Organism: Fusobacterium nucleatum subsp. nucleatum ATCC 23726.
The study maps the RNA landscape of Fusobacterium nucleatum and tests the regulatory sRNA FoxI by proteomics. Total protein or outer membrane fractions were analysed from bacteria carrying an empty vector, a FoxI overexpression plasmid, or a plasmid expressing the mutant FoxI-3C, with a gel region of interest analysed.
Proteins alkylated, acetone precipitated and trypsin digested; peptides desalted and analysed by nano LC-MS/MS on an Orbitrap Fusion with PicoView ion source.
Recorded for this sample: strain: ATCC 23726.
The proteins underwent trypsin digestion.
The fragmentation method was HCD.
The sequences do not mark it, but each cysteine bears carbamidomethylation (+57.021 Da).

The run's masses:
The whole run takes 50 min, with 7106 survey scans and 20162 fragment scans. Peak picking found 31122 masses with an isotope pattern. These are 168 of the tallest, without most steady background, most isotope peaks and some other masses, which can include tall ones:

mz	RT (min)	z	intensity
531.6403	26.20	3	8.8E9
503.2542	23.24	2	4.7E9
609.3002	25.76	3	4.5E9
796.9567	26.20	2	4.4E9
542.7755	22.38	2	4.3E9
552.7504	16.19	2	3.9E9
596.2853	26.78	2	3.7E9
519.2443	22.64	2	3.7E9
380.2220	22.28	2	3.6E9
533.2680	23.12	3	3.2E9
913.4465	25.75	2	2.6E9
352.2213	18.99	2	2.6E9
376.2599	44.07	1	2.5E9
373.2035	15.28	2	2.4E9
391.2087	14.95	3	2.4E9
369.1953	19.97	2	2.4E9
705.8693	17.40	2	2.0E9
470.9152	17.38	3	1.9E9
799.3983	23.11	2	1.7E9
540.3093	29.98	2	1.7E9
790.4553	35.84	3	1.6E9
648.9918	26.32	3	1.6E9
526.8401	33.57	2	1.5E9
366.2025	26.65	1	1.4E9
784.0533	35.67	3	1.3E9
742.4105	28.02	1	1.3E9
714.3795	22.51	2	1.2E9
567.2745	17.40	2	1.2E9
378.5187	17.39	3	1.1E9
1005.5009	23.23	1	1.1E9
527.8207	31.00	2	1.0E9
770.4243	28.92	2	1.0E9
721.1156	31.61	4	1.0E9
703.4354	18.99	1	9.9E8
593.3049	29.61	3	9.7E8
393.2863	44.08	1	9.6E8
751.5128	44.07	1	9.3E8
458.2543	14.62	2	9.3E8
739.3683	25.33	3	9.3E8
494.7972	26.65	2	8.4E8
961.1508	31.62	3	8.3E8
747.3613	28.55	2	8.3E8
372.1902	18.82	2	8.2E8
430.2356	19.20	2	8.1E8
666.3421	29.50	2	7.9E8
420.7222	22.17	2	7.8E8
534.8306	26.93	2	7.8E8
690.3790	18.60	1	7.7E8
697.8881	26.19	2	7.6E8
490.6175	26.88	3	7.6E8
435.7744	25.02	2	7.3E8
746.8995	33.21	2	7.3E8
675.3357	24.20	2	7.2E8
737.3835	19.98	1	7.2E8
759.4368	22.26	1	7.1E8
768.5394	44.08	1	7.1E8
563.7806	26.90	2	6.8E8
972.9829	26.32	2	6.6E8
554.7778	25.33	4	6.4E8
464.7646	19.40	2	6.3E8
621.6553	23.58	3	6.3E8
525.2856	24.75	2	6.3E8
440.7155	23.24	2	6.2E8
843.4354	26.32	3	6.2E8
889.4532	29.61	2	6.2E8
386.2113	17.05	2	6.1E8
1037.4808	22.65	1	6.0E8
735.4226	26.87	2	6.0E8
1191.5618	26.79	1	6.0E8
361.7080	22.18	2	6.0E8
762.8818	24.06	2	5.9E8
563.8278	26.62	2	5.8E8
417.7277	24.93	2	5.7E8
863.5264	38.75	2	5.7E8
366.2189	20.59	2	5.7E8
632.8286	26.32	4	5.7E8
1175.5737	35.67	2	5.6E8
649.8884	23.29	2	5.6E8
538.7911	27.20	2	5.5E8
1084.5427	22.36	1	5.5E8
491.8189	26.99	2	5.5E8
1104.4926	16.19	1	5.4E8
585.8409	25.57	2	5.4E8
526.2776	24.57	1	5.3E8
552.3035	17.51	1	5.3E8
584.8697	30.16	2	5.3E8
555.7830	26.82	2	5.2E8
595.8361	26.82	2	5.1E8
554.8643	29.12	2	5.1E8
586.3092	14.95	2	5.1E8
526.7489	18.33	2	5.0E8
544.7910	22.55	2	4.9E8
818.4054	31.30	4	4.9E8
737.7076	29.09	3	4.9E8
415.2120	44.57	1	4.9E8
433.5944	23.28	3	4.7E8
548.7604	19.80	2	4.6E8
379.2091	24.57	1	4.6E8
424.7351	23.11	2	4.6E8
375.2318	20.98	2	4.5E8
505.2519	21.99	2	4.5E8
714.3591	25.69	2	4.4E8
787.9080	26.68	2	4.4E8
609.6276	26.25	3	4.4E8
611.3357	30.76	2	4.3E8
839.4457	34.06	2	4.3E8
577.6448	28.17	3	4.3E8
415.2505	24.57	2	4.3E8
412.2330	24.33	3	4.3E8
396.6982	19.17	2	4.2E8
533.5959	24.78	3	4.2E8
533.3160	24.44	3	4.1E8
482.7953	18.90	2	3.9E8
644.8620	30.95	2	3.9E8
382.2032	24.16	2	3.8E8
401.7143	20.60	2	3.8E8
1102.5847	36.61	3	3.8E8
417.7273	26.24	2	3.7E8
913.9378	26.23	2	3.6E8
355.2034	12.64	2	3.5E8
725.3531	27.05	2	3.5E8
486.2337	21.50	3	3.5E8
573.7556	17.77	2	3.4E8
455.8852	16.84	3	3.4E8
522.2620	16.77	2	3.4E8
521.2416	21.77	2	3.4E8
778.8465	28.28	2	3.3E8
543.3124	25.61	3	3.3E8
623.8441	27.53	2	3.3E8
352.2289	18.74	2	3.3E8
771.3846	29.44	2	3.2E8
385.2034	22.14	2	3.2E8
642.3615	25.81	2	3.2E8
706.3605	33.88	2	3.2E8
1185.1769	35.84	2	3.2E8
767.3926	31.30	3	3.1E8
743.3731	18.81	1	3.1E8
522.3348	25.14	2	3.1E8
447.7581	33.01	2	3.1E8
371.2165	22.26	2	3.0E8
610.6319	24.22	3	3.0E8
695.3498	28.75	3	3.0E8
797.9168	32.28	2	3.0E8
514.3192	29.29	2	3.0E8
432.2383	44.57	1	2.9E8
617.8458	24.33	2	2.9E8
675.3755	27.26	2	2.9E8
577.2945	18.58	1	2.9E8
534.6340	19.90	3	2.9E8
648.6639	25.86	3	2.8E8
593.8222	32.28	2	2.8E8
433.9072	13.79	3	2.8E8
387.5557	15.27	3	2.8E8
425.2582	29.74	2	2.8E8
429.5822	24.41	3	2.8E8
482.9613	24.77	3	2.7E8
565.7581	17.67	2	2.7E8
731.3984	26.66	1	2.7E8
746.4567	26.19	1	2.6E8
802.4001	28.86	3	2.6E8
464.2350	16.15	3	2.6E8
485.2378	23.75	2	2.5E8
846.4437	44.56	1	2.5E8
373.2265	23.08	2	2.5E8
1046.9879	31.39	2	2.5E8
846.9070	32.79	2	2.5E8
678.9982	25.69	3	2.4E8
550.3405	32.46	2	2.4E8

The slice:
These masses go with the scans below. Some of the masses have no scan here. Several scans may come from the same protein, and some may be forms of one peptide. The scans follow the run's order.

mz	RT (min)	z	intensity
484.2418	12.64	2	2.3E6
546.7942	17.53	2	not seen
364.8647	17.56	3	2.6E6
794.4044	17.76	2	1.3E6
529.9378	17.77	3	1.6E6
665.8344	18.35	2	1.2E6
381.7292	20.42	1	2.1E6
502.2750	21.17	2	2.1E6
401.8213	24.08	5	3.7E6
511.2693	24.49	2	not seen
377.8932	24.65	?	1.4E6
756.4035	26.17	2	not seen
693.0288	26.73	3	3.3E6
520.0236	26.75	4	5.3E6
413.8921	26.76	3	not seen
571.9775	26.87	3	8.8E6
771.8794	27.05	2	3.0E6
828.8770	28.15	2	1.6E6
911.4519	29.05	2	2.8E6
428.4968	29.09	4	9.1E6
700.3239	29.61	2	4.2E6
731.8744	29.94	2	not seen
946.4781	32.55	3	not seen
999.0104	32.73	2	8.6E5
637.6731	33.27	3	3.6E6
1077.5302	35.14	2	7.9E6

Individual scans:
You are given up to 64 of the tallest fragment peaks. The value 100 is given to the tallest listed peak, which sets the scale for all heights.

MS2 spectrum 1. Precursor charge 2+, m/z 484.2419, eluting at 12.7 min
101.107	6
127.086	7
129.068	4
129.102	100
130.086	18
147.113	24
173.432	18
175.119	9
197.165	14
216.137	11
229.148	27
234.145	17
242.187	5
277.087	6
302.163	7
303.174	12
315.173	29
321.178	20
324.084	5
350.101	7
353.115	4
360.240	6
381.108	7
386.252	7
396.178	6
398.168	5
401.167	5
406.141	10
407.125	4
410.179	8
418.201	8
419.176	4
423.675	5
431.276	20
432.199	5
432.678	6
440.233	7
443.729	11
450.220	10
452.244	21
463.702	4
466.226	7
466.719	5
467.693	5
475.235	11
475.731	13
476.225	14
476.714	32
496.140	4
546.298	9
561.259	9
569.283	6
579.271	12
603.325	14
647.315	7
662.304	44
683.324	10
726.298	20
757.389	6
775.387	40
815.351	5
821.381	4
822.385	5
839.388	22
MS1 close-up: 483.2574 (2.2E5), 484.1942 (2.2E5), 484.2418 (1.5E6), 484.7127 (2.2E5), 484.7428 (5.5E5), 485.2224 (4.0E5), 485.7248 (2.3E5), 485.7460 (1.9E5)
Ion assignments: 147.113: y1 +K, 234.145: y2 +S, 321.178: y3 +S, 450.220: y4 +E, 579.271: y5 +E, 726.298: y6 +M[Oxidation], 839.388: y7 +L, 242.187: b2 +KL, 647.315: b5 +M[Oxidation]EE, 821.381: b7 +SS, 129.102: y1-H2O, 130.086: y1-NH3, 216.137: y2-H2O, 561.259: y5-H2O, 662.304: y6-CH4SO, 775.387: y7-CH4SO, 101.107: a1, 452.244: precursor-CH4SO 2+, 475.235: precursor-H2O 2+, 475.731: precursor-NH3 2+, 822.385: b7 13C
Best candidate: KLM[Oxidation]EESSK [99%]

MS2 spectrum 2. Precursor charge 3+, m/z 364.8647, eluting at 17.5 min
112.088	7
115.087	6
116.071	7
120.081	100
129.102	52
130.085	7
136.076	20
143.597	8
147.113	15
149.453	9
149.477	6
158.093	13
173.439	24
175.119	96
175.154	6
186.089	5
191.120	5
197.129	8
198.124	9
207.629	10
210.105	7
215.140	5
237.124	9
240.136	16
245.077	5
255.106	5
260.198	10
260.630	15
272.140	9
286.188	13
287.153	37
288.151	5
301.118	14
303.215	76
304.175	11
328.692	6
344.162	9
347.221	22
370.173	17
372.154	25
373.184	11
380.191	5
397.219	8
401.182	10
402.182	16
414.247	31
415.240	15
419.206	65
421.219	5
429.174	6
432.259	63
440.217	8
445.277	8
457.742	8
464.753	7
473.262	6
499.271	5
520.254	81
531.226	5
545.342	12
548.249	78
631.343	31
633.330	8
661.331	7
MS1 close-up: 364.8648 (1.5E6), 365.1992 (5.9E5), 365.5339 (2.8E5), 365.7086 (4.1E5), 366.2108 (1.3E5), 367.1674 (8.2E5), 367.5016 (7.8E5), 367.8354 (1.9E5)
Ion assignments: 175.119: y1 +R, 303.215: y2 +K, 432.259: y3 +E, 545.342: y4 +L, 473.262: y7 2+ +RDE, 304.175: b2 +FR, 419.206: b3 +D, 210.105: b3 2+, 548.249: b4 +E, 661.331: b5 +L, 158.093: y1-NH3, 286.188: y2-NH3, 143.597: y2-NH3 2+, 414.247: y3-H2O, 207.629: y3-H2O 2+, 328.692: y5-H2O 2+, 464.753: y7-NH3 2+, 287.153: b2-NH3, 402.182: b3-NH3, 531.226: b4-NH3, 520.254: a4, 245.077: int(DE), 401.182: int(RDE), 112.088: imm R-NH3, 120.081: imm F
Best candidate: FRDELEKR [99%]

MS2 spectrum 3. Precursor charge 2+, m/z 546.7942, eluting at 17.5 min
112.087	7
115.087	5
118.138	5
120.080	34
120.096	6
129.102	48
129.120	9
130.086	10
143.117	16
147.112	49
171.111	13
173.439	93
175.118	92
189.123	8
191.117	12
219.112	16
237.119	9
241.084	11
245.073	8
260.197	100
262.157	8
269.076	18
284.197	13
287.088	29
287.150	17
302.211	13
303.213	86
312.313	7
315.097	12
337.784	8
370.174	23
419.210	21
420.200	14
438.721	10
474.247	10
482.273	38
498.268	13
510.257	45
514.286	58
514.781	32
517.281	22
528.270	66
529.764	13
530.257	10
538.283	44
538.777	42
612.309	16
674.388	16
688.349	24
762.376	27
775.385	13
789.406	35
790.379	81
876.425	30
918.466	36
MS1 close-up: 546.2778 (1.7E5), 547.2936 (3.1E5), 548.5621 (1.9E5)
The same neutral mass as scan 2, at another charge and at about the same time. Recurring here: scan 2's b3, y1 and y2.
Ion assignments: 175.118: y1 +R, 303.213: y2 +K, 674.388: y5 +ELE, 789.406: y6 +D, 419.210: b3 +FRD, 790.379: b6 +ELE, 918.466: b7 +K, 287.150: b2-NH3, 762.376: a6, 538.283: precursor-NH3 2+, 112.087: imm R-NH3, 120.080: imm F
Best candidate: FRDELEKR [85%]; or none of these [15%]

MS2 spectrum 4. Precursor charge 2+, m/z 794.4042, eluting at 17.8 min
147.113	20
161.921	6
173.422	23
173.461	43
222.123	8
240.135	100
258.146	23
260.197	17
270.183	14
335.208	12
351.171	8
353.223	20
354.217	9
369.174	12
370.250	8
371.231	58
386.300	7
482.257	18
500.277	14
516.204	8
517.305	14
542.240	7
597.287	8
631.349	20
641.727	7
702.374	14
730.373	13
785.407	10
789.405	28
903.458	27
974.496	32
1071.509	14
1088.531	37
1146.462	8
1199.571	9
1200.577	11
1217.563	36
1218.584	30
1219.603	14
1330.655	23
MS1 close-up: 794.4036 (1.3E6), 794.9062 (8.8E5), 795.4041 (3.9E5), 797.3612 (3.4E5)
Ion assignments: 147.113: y1 +K, 260.197: y2 +I, 517.305: y4 +EQ, 631.349: y5 +N, 702.374: y6 +A, 789.405: y7 +S, 903.458: y8 +N, 974.496: y9 +A, 1088.531: y10 +N, 1217.563: y11 +E, 1330.655: y12 +I, 258.146: b2 +EK, 371.231: b3 +I, 500.277: b4 +E, 1071.509: b10, 1199.571: y11-H2O, 240.135: b2-H2O, 353.223: b3-H2O, 482.257: b4-H2O, 597.287: b5-NH3, 785.407: precursor-H2O 2+, 1200.577: y11-H2O 13C
Best candidate: EKIENANSANEQIK [99%]

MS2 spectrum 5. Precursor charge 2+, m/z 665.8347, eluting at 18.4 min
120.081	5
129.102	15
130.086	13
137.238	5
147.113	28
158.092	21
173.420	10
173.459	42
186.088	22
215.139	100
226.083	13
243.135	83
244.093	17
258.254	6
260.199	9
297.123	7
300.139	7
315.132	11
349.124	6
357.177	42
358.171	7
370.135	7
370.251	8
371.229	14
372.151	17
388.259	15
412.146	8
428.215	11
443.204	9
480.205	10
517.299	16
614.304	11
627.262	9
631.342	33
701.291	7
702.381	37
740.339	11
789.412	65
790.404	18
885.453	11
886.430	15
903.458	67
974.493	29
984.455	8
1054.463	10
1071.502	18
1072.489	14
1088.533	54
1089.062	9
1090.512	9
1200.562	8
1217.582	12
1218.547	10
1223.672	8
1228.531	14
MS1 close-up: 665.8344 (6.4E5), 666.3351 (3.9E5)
Against scan 4, this peptide measures about 257.14 Da lighter. Shared peaks include that scan's y4, y5, y6, y7, y8, y9, y10 and y11. Shifted by that mass: that scan's b4 to 243.135 (b2 here).
Ion assignments: 147.113: y1 +K, 260.199: y2 +I, 388.259: y3 +Q, 517.299: y4 +E, 631.342: y5 +N, 702.381: y6 +A, 789.412: y7 +S, 903.458: y8 +N, 974.493: y9 +A, 1088.533: y10 +N, 1217.582: y11 +E, 243.135: b2 +IE, 357.177: b3 +N, 428.215: b4 +A, 129.102: y1-H2O, 130.086: y1-NH3, 371.229: y3-NH3, 885.453: y8-H2O, 886.430: y8-NH3, 1071.502: y10-NH3, 1200.562: y11-NH3, 215.139: a2, 158.092: int(NA-CO), 186.088: int(NA), 226.083: int(EN-H2O), 244.093: int(EN), 297.123: int(ENA-H2O), 315.132: int(ENA), 372.151: int(NEQ)
Best candidate: IENANSANEQIK [99%]

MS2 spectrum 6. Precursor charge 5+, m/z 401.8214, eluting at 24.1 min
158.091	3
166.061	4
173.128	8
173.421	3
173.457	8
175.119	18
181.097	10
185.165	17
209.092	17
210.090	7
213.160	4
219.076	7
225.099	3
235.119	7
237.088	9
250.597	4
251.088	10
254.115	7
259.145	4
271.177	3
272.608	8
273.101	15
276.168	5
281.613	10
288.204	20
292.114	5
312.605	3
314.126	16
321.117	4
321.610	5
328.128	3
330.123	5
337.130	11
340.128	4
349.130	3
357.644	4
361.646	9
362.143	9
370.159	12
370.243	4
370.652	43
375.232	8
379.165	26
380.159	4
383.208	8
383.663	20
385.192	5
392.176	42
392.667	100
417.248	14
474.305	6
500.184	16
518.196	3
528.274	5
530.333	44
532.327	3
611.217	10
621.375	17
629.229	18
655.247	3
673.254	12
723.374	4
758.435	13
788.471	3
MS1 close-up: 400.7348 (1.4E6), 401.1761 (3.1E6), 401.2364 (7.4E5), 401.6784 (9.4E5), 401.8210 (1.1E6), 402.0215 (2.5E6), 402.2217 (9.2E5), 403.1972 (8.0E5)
Ion assignments: 175.119: y1 +R, 276.168: y2 +T, 375.232: y3 +V, 474.305: y4 +V, 621.375: y5 +F, 758.435: y6 +H, 723.374: y13 2+, 528.274: y14 3+ +H, 213.160: b2 +LV, 158.091: y1-NH3, 259.145: y2-NH3, 185.165: a2
Best candidate: LVIPHGSGVYSHHFVVTR [90%]

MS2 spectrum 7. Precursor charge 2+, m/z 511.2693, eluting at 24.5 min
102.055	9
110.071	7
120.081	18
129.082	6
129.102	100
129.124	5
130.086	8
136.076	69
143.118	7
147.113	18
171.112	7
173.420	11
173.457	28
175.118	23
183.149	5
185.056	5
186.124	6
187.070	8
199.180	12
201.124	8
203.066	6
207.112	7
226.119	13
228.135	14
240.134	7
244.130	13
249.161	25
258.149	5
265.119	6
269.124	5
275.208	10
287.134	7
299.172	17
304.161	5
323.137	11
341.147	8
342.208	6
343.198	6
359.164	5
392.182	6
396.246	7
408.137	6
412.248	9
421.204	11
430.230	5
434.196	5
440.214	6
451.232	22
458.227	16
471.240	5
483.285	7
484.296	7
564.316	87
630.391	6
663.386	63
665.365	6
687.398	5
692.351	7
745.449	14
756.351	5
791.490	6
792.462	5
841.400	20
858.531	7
Ion assignments: 175.118: y1 +R, 304.161: y2 +E, 451.232: y3 +F, 564.316: y4 +L, 663.386: y5 +V, 791.490: y6 +K, 396.246: y6 2+, 458.227: b4, 287.134: y2-NH3, 434.196: y3-NH3, 341.147: b3-H2O, 440.214: b4-H2O, 203.066: a2, 430.230: a4, 343.198: int(DKV), 102.055: imm E, 120.081: imm F
Best candidate: DDKVLFER [99%]

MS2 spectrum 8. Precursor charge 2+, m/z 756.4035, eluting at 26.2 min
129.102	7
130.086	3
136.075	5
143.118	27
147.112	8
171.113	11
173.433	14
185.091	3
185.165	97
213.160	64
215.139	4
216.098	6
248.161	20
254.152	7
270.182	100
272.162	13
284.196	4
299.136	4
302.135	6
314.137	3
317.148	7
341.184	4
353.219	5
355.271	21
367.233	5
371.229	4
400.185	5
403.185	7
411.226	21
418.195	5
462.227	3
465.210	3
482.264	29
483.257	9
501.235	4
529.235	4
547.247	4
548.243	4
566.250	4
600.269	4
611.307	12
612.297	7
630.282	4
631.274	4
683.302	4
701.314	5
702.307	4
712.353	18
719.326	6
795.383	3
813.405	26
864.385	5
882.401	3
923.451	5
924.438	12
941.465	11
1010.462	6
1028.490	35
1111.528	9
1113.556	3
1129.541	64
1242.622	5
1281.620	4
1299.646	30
Ion assignments: 147.112: y1 +K, 248.161: y2 +T, 411.226: y3 +Y, 482.264: y4 +A, 611.307: y5 +E, 712.353: y6 +T, 813.405: y7 +T, 941.465: y8 +Q, 1028.490: y9 +S, 1129.541: y10 +T, 1242.622: y11 +I, 1299.646: y12 +G, 213.160: b2 +VL, 270.182: b3 +G, 129.102: y1-H2O, 130.086: y1-NH3, 795.383: y7-H2O, 923.451: y8-H2O, 924.438: y8-NH3, 462.227: y8-H2O 2+, 1111.528: y10-H2O, 1281.620: y12-H2O, 185.165: a2, 143.118: int(LG-CO), 171.113: int(LG), 215.139: int(IT), 216.098: int(SQ), 254.152: int(GIT-H2O), 272.162: int(GIT), 284.196: int(LGI), 299.136: int(TSQ-H2O), 302.135: int(TEA), 317.148: int(TSQ), 403.185: int(TTEA), 418.195: int(TSQT), 136.075: imm Y
Best candidate: VLGITSQTTEAYTK [99%]

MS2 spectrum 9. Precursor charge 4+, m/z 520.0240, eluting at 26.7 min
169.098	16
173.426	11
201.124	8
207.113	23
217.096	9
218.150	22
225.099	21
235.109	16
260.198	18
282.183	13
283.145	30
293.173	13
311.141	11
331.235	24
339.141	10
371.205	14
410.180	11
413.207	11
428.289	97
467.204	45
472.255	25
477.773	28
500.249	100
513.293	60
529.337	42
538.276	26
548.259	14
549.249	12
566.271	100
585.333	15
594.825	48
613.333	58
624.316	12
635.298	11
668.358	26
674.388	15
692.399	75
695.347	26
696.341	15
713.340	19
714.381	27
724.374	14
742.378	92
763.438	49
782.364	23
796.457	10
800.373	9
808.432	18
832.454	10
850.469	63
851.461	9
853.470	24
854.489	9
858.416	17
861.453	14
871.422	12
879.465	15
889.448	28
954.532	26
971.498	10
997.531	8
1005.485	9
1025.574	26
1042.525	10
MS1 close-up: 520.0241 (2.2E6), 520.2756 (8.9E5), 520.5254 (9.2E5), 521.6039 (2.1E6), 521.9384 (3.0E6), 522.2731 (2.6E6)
Ion assignments: 218.150: y2 +AK, 331.235: y3 +L, 954.532: y9, 477.773: y9 2+, 1025.574: y10 +A, 513.293: y10 2+, 594.825: y11 2+ +Y, 668.358: y12 2+ +F, 371.205: b3 +VRD, 500.249: b4 +E, 613.333: b5 +L, 742.378: b6 +E, 889.448: b7 +F, 201.124: y2-NH3, 472.255: a4, 585.333: a5, 714.381: a6, 861.453: a7
Best candidate: VRDELEFYATGPRPDLAK [99%]

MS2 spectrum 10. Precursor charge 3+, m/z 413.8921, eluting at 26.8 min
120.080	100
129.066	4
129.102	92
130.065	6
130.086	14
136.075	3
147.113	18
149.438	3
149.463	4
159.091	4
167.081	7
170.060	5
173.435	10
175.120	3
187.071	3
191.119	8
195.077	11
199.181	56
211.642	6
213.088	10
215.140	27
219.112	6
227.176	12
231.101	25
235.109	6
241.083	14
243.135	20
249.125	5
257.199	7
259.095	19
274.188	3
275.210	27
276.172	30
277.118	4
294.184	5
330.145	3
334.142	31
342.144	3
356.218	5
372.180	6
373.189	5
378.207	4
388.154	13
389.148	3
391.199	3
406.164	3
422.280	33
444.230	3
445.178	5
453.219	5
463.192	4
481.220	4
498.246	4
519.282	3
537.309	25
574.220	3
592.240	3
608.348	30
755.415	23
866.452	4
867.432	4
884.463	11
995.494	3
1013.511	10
Ion assignments: 147.113: y1 +K, 275.210: y2 +K, 422.280: y3 +F, 211.642: y3 2+, 537.309: y4 +D, 608.348: y5 +A, 755.415: y6 +F, 378.207: y6 2+, 884.463: y7 +E, 1013.511: y8 +E, 227.176: b2 +II, 356.218: b3 +E, 129.102: y1-H2O, 130.086: y1-NH3, 257.199: y2-H2O, 866.452: y7-H2O, 867.432: y7-NH3, 995.494: y8-H2O, 498.246: y8-H2O 2+, 199.181: a2, 187.071: int(AD), 191.119: int(FA-CO), 215.140: int(IE-CO), 219.112: int(FA), 231.101: int(EE-CO), 241.083: int(EE-H2O), 243.135: int(IE), 249.125: int(EF-CO), 259.095: int(EE), 276.172: int(FK), 277.118: int(EF), 334.142: int(FAD), 372.180: int(IEE), 388.154: int(EEF-H2O), 391.199: int(DFK), 406.164: int(EEF), 120.080: imm F
Best candidate: IIEEFADFKK [99%]

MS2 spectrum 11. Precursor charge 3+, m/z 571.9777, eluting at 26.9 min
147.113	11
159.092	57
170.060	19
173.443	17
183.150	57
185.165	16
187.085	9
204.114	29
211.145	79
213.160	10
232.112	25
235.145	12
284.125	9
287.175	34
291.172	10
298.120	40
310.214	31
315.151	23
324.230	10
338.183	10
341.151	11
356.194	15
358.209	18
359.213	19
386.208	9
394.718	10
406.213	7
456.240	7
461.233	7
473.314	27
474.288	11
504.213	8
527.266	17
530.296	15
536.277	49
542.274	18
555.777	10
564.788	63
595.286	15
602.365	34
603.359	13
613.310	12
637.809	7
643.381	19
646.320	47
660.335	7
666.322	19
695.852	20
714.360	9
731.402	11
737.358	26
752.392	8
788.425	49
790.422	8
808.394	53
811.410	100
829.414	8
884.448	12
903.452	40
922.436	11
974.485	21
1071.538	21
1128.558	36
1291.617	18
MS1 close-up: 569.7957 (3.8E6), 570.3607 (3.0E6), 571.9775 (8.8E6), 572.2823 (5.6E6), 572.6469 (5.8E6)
Ion assignments: 147.113: y1 +K, 473.314: y4 +GLR, 602.365: y5 +E, 731.402: y6 +E, 788.425: y7 +G, 394.718: y7 2+, 903.452: y8 +D, 974.485: y9 +A, 1071.538: y10 +P, 536.277: y10 2+, 1128.558: y11 +G, 564.788: y11 2+, 1291.617: y12 +Y, 646.320: y12 2+, 695.852: y13 2+ +V, 752.392: y14 2+ +L, 211.145: b2 +IP, 324.230: b3 +L, 643.381: b6 +VYG, 386.208: y7-NH3 2+, 527.266: y10-H2O 2+, 555.777: y11-H2O 2+, 637.809: y12-NH3 2+, 183.150: a2, 185.165: int(LV-CO), 213.160: int(LV), 284.125: int(PAD), 310.214: int(PLV), 530.296: int(PLVYG)
Best candidate: IPLVYGPADGEEGLRK [99%]

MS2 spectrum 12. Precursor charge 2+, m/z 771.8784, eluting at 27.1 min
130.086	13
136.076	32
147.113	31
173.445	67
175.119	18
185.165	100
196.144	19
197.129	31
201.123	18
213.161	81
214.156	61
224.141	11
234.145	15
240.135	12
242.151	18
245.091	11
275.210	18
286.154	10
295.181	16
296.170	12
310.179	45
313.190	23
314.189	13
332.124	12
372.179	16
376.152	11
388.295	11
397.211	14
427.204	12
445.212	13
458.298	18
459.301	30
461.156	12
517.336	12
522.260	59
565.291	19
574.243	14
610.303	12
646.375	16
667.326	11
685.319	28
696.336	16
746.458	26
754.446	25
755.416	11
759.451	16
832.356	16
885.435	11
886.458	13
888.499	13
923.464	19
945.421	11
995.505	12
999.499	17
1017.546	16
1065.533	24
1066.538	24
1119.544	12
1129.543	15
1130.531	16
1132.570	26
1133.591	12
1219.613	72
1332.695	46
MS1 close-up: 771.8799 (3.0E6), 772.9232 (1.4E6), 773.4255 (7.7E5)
Ion assignments: 147.113: y1 +K, 310.179: y2 +Y, 522.260: y4 +PD, 685.319: y5 +Y, 885.435: y7 +SI, 1129.543: y9 +PM[Oxidation], 242.151: b2 +QI, 313.190: b3 +A, 130.086: y1-NH3, 667.326: y5-H2O, 1065.533: y9-CH4SO, 224.141: b2-H2O, 295.181: b3-H2O, 397.211: b4-NH3, 214.156: a2, 376.152: int(YPD), 445.212: int(PM[Oxidation]SI), 136.076: imm Y, 1066.538: y9-CH4SO 13C
Best candidate: QIATPM[Oxidation]SIYPDYK [99%]

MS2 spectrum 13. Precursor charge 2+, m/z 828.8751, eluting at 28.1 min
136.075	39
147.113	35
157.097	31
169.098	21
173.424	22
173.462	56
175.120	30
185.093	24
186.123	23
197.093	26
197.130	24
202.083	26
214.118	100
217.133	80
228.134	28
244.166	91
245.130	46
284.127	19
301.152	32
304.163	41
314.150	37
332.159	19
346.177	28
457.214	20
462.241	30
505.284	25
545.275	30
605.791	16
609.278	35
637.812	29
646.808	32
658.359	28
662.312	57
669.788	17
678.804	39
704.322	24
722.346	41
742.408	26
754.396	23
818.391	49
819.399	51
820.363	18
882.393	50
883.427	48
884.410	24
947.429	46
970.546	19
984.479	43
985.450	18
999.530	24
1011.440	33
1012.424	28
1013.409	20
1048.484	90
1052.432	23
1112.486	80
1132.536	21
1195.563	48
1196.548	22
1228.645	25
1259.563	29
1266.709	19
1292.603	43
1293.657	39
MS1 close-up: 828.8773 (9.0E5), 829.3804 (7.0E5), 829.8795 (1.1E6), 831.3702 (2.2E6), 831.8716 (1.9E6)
Ion assignments: 147.113: y1 +K, 244.166: y2 +P, 462.241: y4 +M[Oxidation]A, 609.278: y5 +M[Oxidation], 882.393: y7 +CL, 1011.440: y8 +E, 1112.486: y9 +T, 1259.563: y10 +F, 678.804: y11 2+ +P, 214.118: b2 +VN, 301.152: b3 +S, 545.275: b5 +PF, 1048.484: b9, 658.359: y6-CH4SO, 818.391: y7-CH4SO, 1292.603: y11-CH4SO, 646.808: y11-CH4SO 2+, 197.093: b2-NH3, 284.127: b3-NH3, 186.123: a2, 820.363: precursor-NH3 2+, 346.177: int(PFT), 819.399: y7-CH4SO 13C
Best candidate: VNSPFTECLM[Oxidation]M[Oxidation]APK [99%]

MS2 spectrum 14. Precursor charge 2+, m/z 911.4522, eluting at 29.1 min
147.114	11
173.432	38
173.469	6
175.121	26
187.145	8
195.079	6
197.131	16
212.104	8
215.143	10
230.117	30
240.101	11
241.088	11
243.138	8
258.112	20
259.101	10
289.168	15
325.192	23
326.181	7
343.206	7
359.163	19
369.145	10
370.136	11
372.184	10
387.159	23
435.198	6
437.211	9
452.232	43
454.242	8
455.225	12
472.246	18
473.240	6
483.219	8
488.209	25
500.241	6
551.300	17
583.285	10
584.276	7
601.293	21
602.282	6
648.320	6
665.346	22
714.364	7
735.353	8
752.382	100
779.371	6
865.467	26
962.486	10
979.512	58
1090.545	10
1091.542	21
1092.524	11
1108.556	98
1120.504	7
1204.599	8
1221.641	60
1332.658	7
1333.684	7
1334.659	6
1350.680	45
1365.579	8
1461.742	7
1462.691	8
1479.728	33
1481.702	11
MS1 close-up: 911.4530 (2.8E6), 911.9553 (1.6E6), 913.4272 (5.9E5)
Ion assignments: 175.121: y1 +R, 289.168: y2 +N, 452.232: y3 +Y, 551.300: y4 +V, 665.346: y5 +N, 752.382: y6 +S, 865.467: y7 +I, 979.512: y8 +N, 1108.556: y9 +E, 1221.641: y10 +I, 1350.680: y11 +E, 1479.728: y12 +E, 215.143: b2 +IT, 343.206: b3 +Q, 472.246: b4 +E, 601.293: b5 +E, 435.198: y3-NH3, 648.320: y5-NH3, 735.353: y6-NH3, 962.486: y8-NH3, 1090.545: y9-H2O, 1091.542: y9-NH3, 1204.599: y10-NH3, 1332.658: y11-H2O, 1461.742: y12-H2O, 1462.691: y12-NH3, 197.131: b2-H2O, 325.192: b3-H2O, 326.181: b3-NH3, 454.242: b4-H2O, 455.225: b4-NH3, 583.285: b5-H2O, 187.145: a2, 212.104: int(TQ-H2O), 230.117: int(TQ), 240.101: int(QE-H2O), 243.138: int(EI), 258.112: int(QE), 359.163: int(TQE), 369.145: int(QEE-H2O), 372.184: int(EEI), 387.159: int(QEE), 488.209: int(TQEE), 500.241: int(QEEI)
Best candidate: ITQEEIENISNVYNR [99%]

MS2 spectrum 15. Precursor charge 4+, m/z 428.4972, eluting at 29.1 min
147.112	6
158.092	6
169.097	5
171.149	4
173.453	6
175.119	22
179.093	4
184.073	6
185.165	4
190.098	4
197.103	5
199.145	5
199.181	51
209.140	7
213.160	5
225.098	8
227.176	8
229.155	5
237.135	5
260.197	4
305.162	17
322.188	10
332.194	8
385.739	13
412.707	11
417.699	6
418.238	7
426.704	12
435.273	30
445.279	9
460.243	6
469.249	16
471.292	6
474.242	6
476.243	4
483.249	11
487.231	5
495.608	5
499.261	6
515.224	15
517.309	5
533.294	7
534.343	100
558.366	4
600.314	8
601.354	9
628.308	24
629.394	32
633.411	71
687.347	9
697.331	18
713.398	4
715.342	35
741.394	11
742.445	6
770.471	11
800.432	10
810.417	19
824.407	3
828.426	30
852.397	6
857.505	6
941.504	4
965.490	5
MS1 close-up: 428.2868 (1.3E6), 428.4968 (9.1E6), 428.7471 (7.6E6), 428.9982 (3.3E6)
Ion assignments: 175.119: y1 +R, 322.188: y2 +F, 435.273: y3 +L, 534.343: y4 +V, 633.411: y5 +V, 770.471: y6 +H, 385.739: y6 2+, 857.505: y7 +S, 495.608: y12 3+, 227.176: b2 +LI, 741.394: b6, 941.504: b8 +LS, 158.092: y1-NH3, 305.162: y2-NH3, 199.181: a2, 713.398: a6, 171.149: int(VV-CO), 185.165: int(VL-CO), 197.103: int(SH-CO), 199.145: int(VV), 209.140: int(HV-CO), 213.160: int(VL), 225.098: int(SH), 237.135: int(HV), 499.261: int(INRD), 515.224: int(NRDE)
Best candidate: LINRDELSHVVLFR [99%]

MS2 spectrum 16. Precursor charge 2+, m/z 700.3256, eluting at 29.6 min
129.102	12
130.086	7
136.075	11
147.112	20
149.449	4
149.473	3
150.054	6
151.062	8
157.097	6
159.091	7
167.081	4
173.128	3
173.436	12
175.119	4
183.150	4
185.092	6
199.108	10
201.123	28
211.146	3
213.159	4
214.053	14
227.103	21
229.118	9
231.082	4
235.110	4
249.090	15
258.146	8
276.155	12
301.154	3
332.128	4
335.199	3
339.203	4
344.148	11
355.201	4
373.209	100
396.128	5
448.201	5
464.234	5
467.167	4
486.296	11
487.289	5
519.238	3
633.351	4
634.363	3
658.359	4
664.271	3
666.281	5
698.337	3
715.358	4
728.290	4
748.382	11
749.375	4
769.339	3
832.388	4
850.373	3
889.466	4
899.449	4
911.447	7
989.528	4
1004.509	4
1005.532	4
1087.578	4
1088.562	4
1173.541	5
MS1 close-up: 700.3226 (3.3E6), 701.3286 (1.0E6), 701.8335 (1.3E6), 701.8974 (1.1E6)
Ion assignments: 147.112: y1 +K, 276.155: y2 +E, 373.209: y3 +P, 486.296: y4 +I, 1004.509: y8, 249.090: b2 +TM[Oxidation], 396.128: b3 +M[Oxidation], 467.167: b4 +A, 129.102: y1-H2O, 130.086: y1-NH3, 258.146: y2-H2O, 355.201: y3-H2O, 185.092: b2-CH4SO, 231.082: b2-H2O, 332.128: b3-CH4SO, 448.201: int(NFW), 519.238: int(ANFW), 159.091: imm W
Best candidate: TM[Oxidation]M[Oxidation]ANFWIPEK [99%]

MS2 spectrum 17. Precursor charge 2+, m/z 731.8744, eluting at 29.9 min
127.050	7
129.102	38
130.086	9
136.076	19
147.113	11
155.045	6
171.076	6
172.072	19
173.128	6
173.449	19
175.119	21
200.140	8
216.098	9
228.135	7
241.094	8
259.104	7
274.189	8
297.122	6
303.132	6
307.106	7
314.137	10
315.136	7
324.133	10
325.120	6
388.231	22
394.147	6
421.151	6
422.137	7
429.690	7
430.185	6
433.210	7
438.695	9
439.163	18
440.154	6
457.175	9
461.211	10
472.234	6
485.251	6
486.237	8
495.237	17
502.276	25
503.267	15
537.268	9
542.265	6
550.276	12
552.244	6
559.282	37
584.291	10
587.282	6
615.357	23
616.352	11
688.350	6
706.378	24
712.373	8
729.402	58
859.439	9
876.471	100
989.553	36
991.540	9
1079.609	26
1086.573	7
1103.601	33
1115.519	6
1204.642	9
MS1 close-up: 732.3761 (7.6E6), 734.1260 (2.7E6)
Ion assignments: 175.119: y1 +R, 274.189: y2 +V, 388.231: y3 +N, 502.276: y4 +N, 615.357: y5 +L, 729.402: y6 +N, 876.471: y7 +F, 989.553: y8 +L, 1103.601: y9 +N, 1204.642: y10 +T, 172.072: b2 +GN, 259.104: b3 +S, 587.282: b6 +TNL, 485.251: y4-NH3, 712.373: y6-NH3, 859.439: y7-NH3, 1086.573: y9-NH3, 155.045: b2-NH3, 241.094: b3-H2O, 457.175: b5-NH3, 559.282: a6, 200.140: int(NL-CO), 216.098: int(TN), 228.135: int(NL), 303.132: int(NST)
Best candidate: GNSTNLFNLNNVR [99%]

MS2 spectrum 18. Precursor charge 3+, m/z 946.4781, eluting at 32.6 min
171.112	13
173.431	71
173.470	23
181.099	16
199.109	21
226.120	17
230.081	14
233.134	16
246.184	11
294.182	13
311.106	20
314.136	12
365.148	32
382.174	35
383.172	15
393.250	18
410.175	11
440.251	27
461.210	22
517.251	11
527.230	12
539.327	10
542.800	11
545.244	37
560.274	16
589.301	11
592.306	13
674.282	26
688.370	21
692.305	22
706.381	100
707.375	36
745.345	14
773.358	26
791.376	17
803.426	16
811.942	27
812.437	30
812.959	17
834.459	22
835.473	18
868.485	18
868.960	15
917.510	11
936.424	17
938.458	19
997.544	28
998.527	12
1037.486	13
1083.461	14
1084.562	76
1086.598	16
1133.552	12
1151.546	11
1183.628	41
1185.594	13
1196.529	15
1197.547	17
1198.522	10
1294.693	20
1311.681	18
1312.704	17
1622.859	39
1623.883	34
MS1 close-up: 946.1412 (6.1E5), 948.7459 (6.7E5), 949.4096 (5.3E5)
Ion assignments: no ion series assigned
Best candidate: unknown

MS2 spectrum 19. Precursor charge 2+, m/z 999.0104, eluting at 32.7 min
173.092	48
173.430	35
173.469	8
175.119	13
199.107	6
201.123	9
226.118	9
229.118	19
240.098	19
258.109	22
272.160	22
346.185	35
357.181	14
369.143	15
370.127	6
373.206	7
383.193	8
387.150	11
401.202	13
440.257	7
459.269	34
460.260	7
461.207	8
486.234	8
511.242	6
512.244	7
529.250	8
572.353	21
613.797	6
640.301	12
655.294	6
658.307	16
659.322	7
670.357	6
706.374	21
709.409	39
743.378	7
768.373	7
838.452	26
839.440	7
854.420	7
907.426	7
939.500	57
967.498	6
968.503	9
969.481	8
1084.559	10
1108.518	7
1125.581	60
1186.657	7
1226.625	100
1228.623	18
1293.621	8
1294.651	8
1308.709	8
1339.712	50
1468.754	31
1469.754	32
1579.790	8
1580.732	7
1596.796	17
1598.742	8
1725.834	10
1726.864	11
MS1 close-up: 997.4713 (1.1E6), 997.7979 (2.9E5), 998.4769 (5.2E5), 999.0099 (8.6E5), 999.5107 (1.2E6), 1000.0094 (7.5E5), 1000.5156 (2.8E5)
Ion assignments: 175.119: y1 +R, 346.185: y3 +GN, 459.269: y4 +I, 572.353: y5 +I, 709.409: y6 +H, 838.452: y7 +E, 939.500: y8 +T, 1125.581: y9 +W, 1226.625: y10 +T, 1339.712: y11 +I, 670.357: y11 2+, 1468.754: y12 +E, 173.092: b2 +TA, 272.160: b3 +V, 401.202: b4 +E, 658.307: b6 +QE, 1579.790: y13-NH3, 383.193: b4-H2O, 854.420: b8-H2O, 373.206: a4, 201.123: int(VE-CO), 229.118: int(VE), 240.098: int(EQ-H2O), 258.109: int(EQ), 387.150: int(EQE), 1469.754: y12 13C
Best candidate: TAVEQEITWTEHIIGNR [99%]

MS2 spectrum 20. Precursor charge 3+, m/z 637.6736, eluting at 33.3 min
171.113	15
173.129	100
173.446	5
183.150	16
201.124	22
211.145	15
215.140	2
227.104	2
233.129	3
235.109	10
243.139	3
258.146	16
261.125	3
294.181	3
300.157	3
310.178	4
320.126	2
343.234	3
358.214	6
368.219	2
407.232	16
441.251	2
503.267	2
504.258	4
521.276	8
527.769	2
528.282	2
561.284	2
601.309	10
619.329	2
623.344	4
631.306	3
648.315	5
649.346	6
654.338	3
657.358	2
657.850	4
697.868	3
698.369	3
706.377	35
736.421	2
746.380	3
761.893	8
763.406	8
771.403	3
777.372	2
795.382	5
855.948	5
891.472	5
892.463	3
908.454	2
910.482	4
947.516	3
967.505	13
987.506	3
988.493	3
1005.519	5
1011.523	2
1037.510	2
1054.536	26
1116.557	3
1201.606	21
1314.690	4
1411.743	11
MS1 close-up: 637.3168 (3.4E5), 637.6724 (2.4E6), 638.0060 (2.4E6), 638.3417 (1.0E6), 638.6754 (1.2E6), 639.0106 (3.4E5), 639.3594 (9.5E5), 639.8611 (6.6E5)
Ion assignments: 310.178: y2 +YK, 407.232: y3 +P, 521.276: y4 +N, 763.406: y6 +NK, 910.482: y7 +F, 967.505: y8 +G, 1054.536: y9 +S, 527.769: y9 2+, 1201.606: y10 +F, 601.309: y10 2+, 1314.690: y11 +L, 657.850: y11 2+, 1411.743: y12 +P, 706.377: y12 2+, 855.948: y15 2+ +GLE, 201.124: b2 +SL, 258.146: b3 +G, 503.267: y4-H2O, 746.380: y6-NH3, 1037.510: y9-NH3, 697.868: y12-NH3 2+, 761.893: y13-H2O 2+, 173.129: a2, 171.113: int(LG), 183.150: int(PL-CO), 211.145: int(PL), 227.104: int(EP), 233.129: int(PY-CO), 235.109: int(FS), 261.125: int(PY), 300.157: int(GLE), 358.214: int(PLF), 504.258: int(FNKN), 698.369: y12-NH3 2+ 13C
Best candidate: SLGLEPLFSGFNKNPYK [99%]

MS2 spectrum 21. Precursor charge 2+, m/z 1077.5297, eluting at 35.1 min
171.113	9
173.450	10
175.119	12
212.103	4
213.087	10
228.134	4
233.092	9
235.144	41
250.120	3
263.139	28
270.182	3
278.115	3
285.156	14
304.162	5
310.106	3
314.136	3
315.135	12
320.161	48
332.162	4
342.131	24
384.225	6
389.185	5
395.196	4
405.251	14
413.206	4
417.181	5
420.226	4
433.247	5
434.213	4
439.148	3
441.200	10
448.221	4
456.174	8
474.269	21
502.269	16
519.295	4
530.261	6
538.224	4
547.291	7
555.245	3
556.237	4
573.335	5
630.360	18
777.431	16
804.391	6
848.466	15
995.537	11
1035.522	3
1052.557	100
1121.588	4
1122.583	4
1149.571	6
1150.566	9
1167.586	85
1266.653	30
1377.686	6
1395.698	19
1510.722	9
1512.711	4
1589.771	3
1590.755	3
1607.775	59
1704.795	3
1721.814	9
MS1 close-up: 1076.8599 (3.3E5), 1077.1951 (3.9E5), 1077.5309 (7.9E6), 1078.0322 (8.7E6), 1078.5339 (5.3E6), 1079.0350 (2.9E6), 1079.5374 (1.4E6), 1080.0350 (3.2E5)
Ion assignments: no ion series assigned
Best candidate: not identified
Several fragments fit a peptide of similar m/z: YVGLNPDEVNGFAFGVGIER (2+, m/z 1077.04): 175.119: y1, 263.139: b2, 304.162: y2, 320.161: b3, 433.247: b4, 474.269: y4, 547.291: b5, 573.335: y5, 630.360: y6, 777.431: y7, 848.466: y8, 995.537: y9, 1052.557: y10

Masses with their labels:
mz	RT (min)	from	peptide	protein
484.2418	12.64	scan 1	KLM[Oxidation]EESSK	L-rhamnonate dehydratase (D5RB60)
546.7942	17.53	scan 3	FRDELEKR	Oligoendopeptidase, M3 family (D5RCF2)
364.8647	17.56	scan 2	FRDELEKR	Oligoendopeptidase, M3 family (D5RCF2)
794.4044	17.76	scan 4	EKIENANSANEQIK	Oligoendopeptidase, M3 family (D5RCF2)
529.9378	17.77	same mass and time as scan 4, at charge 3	EKIENANSANEQIK	Oligoendopeptidase, M3 family (D5RCF2)
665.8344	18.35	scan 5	IENANSANEQIK	Oligoendopeptidase, M3 family (D5RCF2)
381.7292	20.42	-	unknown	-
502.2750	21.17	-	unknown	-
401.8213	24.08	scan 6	LVIPHGSGVYSHHFVVTR	L-rhamnonate dehydratase (D5RB60)
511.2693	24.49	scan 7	DDKVLFER	nrdB
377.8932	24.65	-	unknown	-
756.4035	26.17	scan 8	VLGITSQTTEAYTK	nrdB
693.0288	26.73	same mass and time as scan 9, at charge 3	VRDELEFYATGPRPDLAK	L-rhamnonate dehydratase (D5RB60)
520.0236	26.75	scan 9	VRDELEFYATGPRPDLAK	L-rhamnonate dehydratase (D5RB60)
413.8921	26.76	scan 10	IIEEFADFKK	Oligoendopeptidase, M3 family (D5RCF2)
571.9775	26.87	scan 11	IPLVYGPADGEEGLRK	L-rhamnonate dehydratase (D5RB60)
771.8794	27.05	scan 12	QIATPM[Oxidation]SIYPDYK	L-rhamnonate dehydratase (D5RB60)
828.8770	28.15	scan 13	VNSPFTECLM[Oxidation]M[Oxidation]APK	L-rhamnonate dehydratase (D5RB60)
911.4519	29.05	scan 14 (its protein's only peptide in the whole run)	ITQEEIENISNVYNR	hrcA (rests on one peptide)
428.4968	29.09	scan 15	LINRDELSHVVLFR	nrdB
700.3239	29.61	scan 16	TM[Oxidation]M[Oxidation]ANFWIPEK	nrdB
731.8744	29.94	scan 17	GNSTNLFNLNNVR	nrdB
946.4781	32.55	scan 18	unknown	-
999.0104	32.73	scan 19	TAVEQEITWTEHIIGNR	nrdB
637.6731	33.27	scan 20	SLGLEPLFSGFNKNPYK	nrdB
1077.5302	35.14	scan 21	unknown	-

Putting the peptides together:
- Scans 1, 6, 9, 11, 12 and 13: 6 peptides of L-rhamnonate dehydratase (HMPREF0397_0445, D5RB60). These scans cover residues 35-47, 154-171, 180-195, 228-235 and 316-347 of its 396 residues.
- Scans 2, 3, 4, 5 and 10: 4 peptides of Oligoendopeptidase, M3 family (HMPREF0397_0887, D5RCF2). These scans cover residues 25-48 and 100-107 of its 559 residues.
- Scans 7, 8, 15, 16, 17, 19 and 20: 7 peptides of Ribonucleoside-diphosphate reductase subunit beta (nrdB, D5RET1). These scans cover residues 27-39, 49-59, 150-157, 217-230, 255-285 and 294-310 of its 348 residues.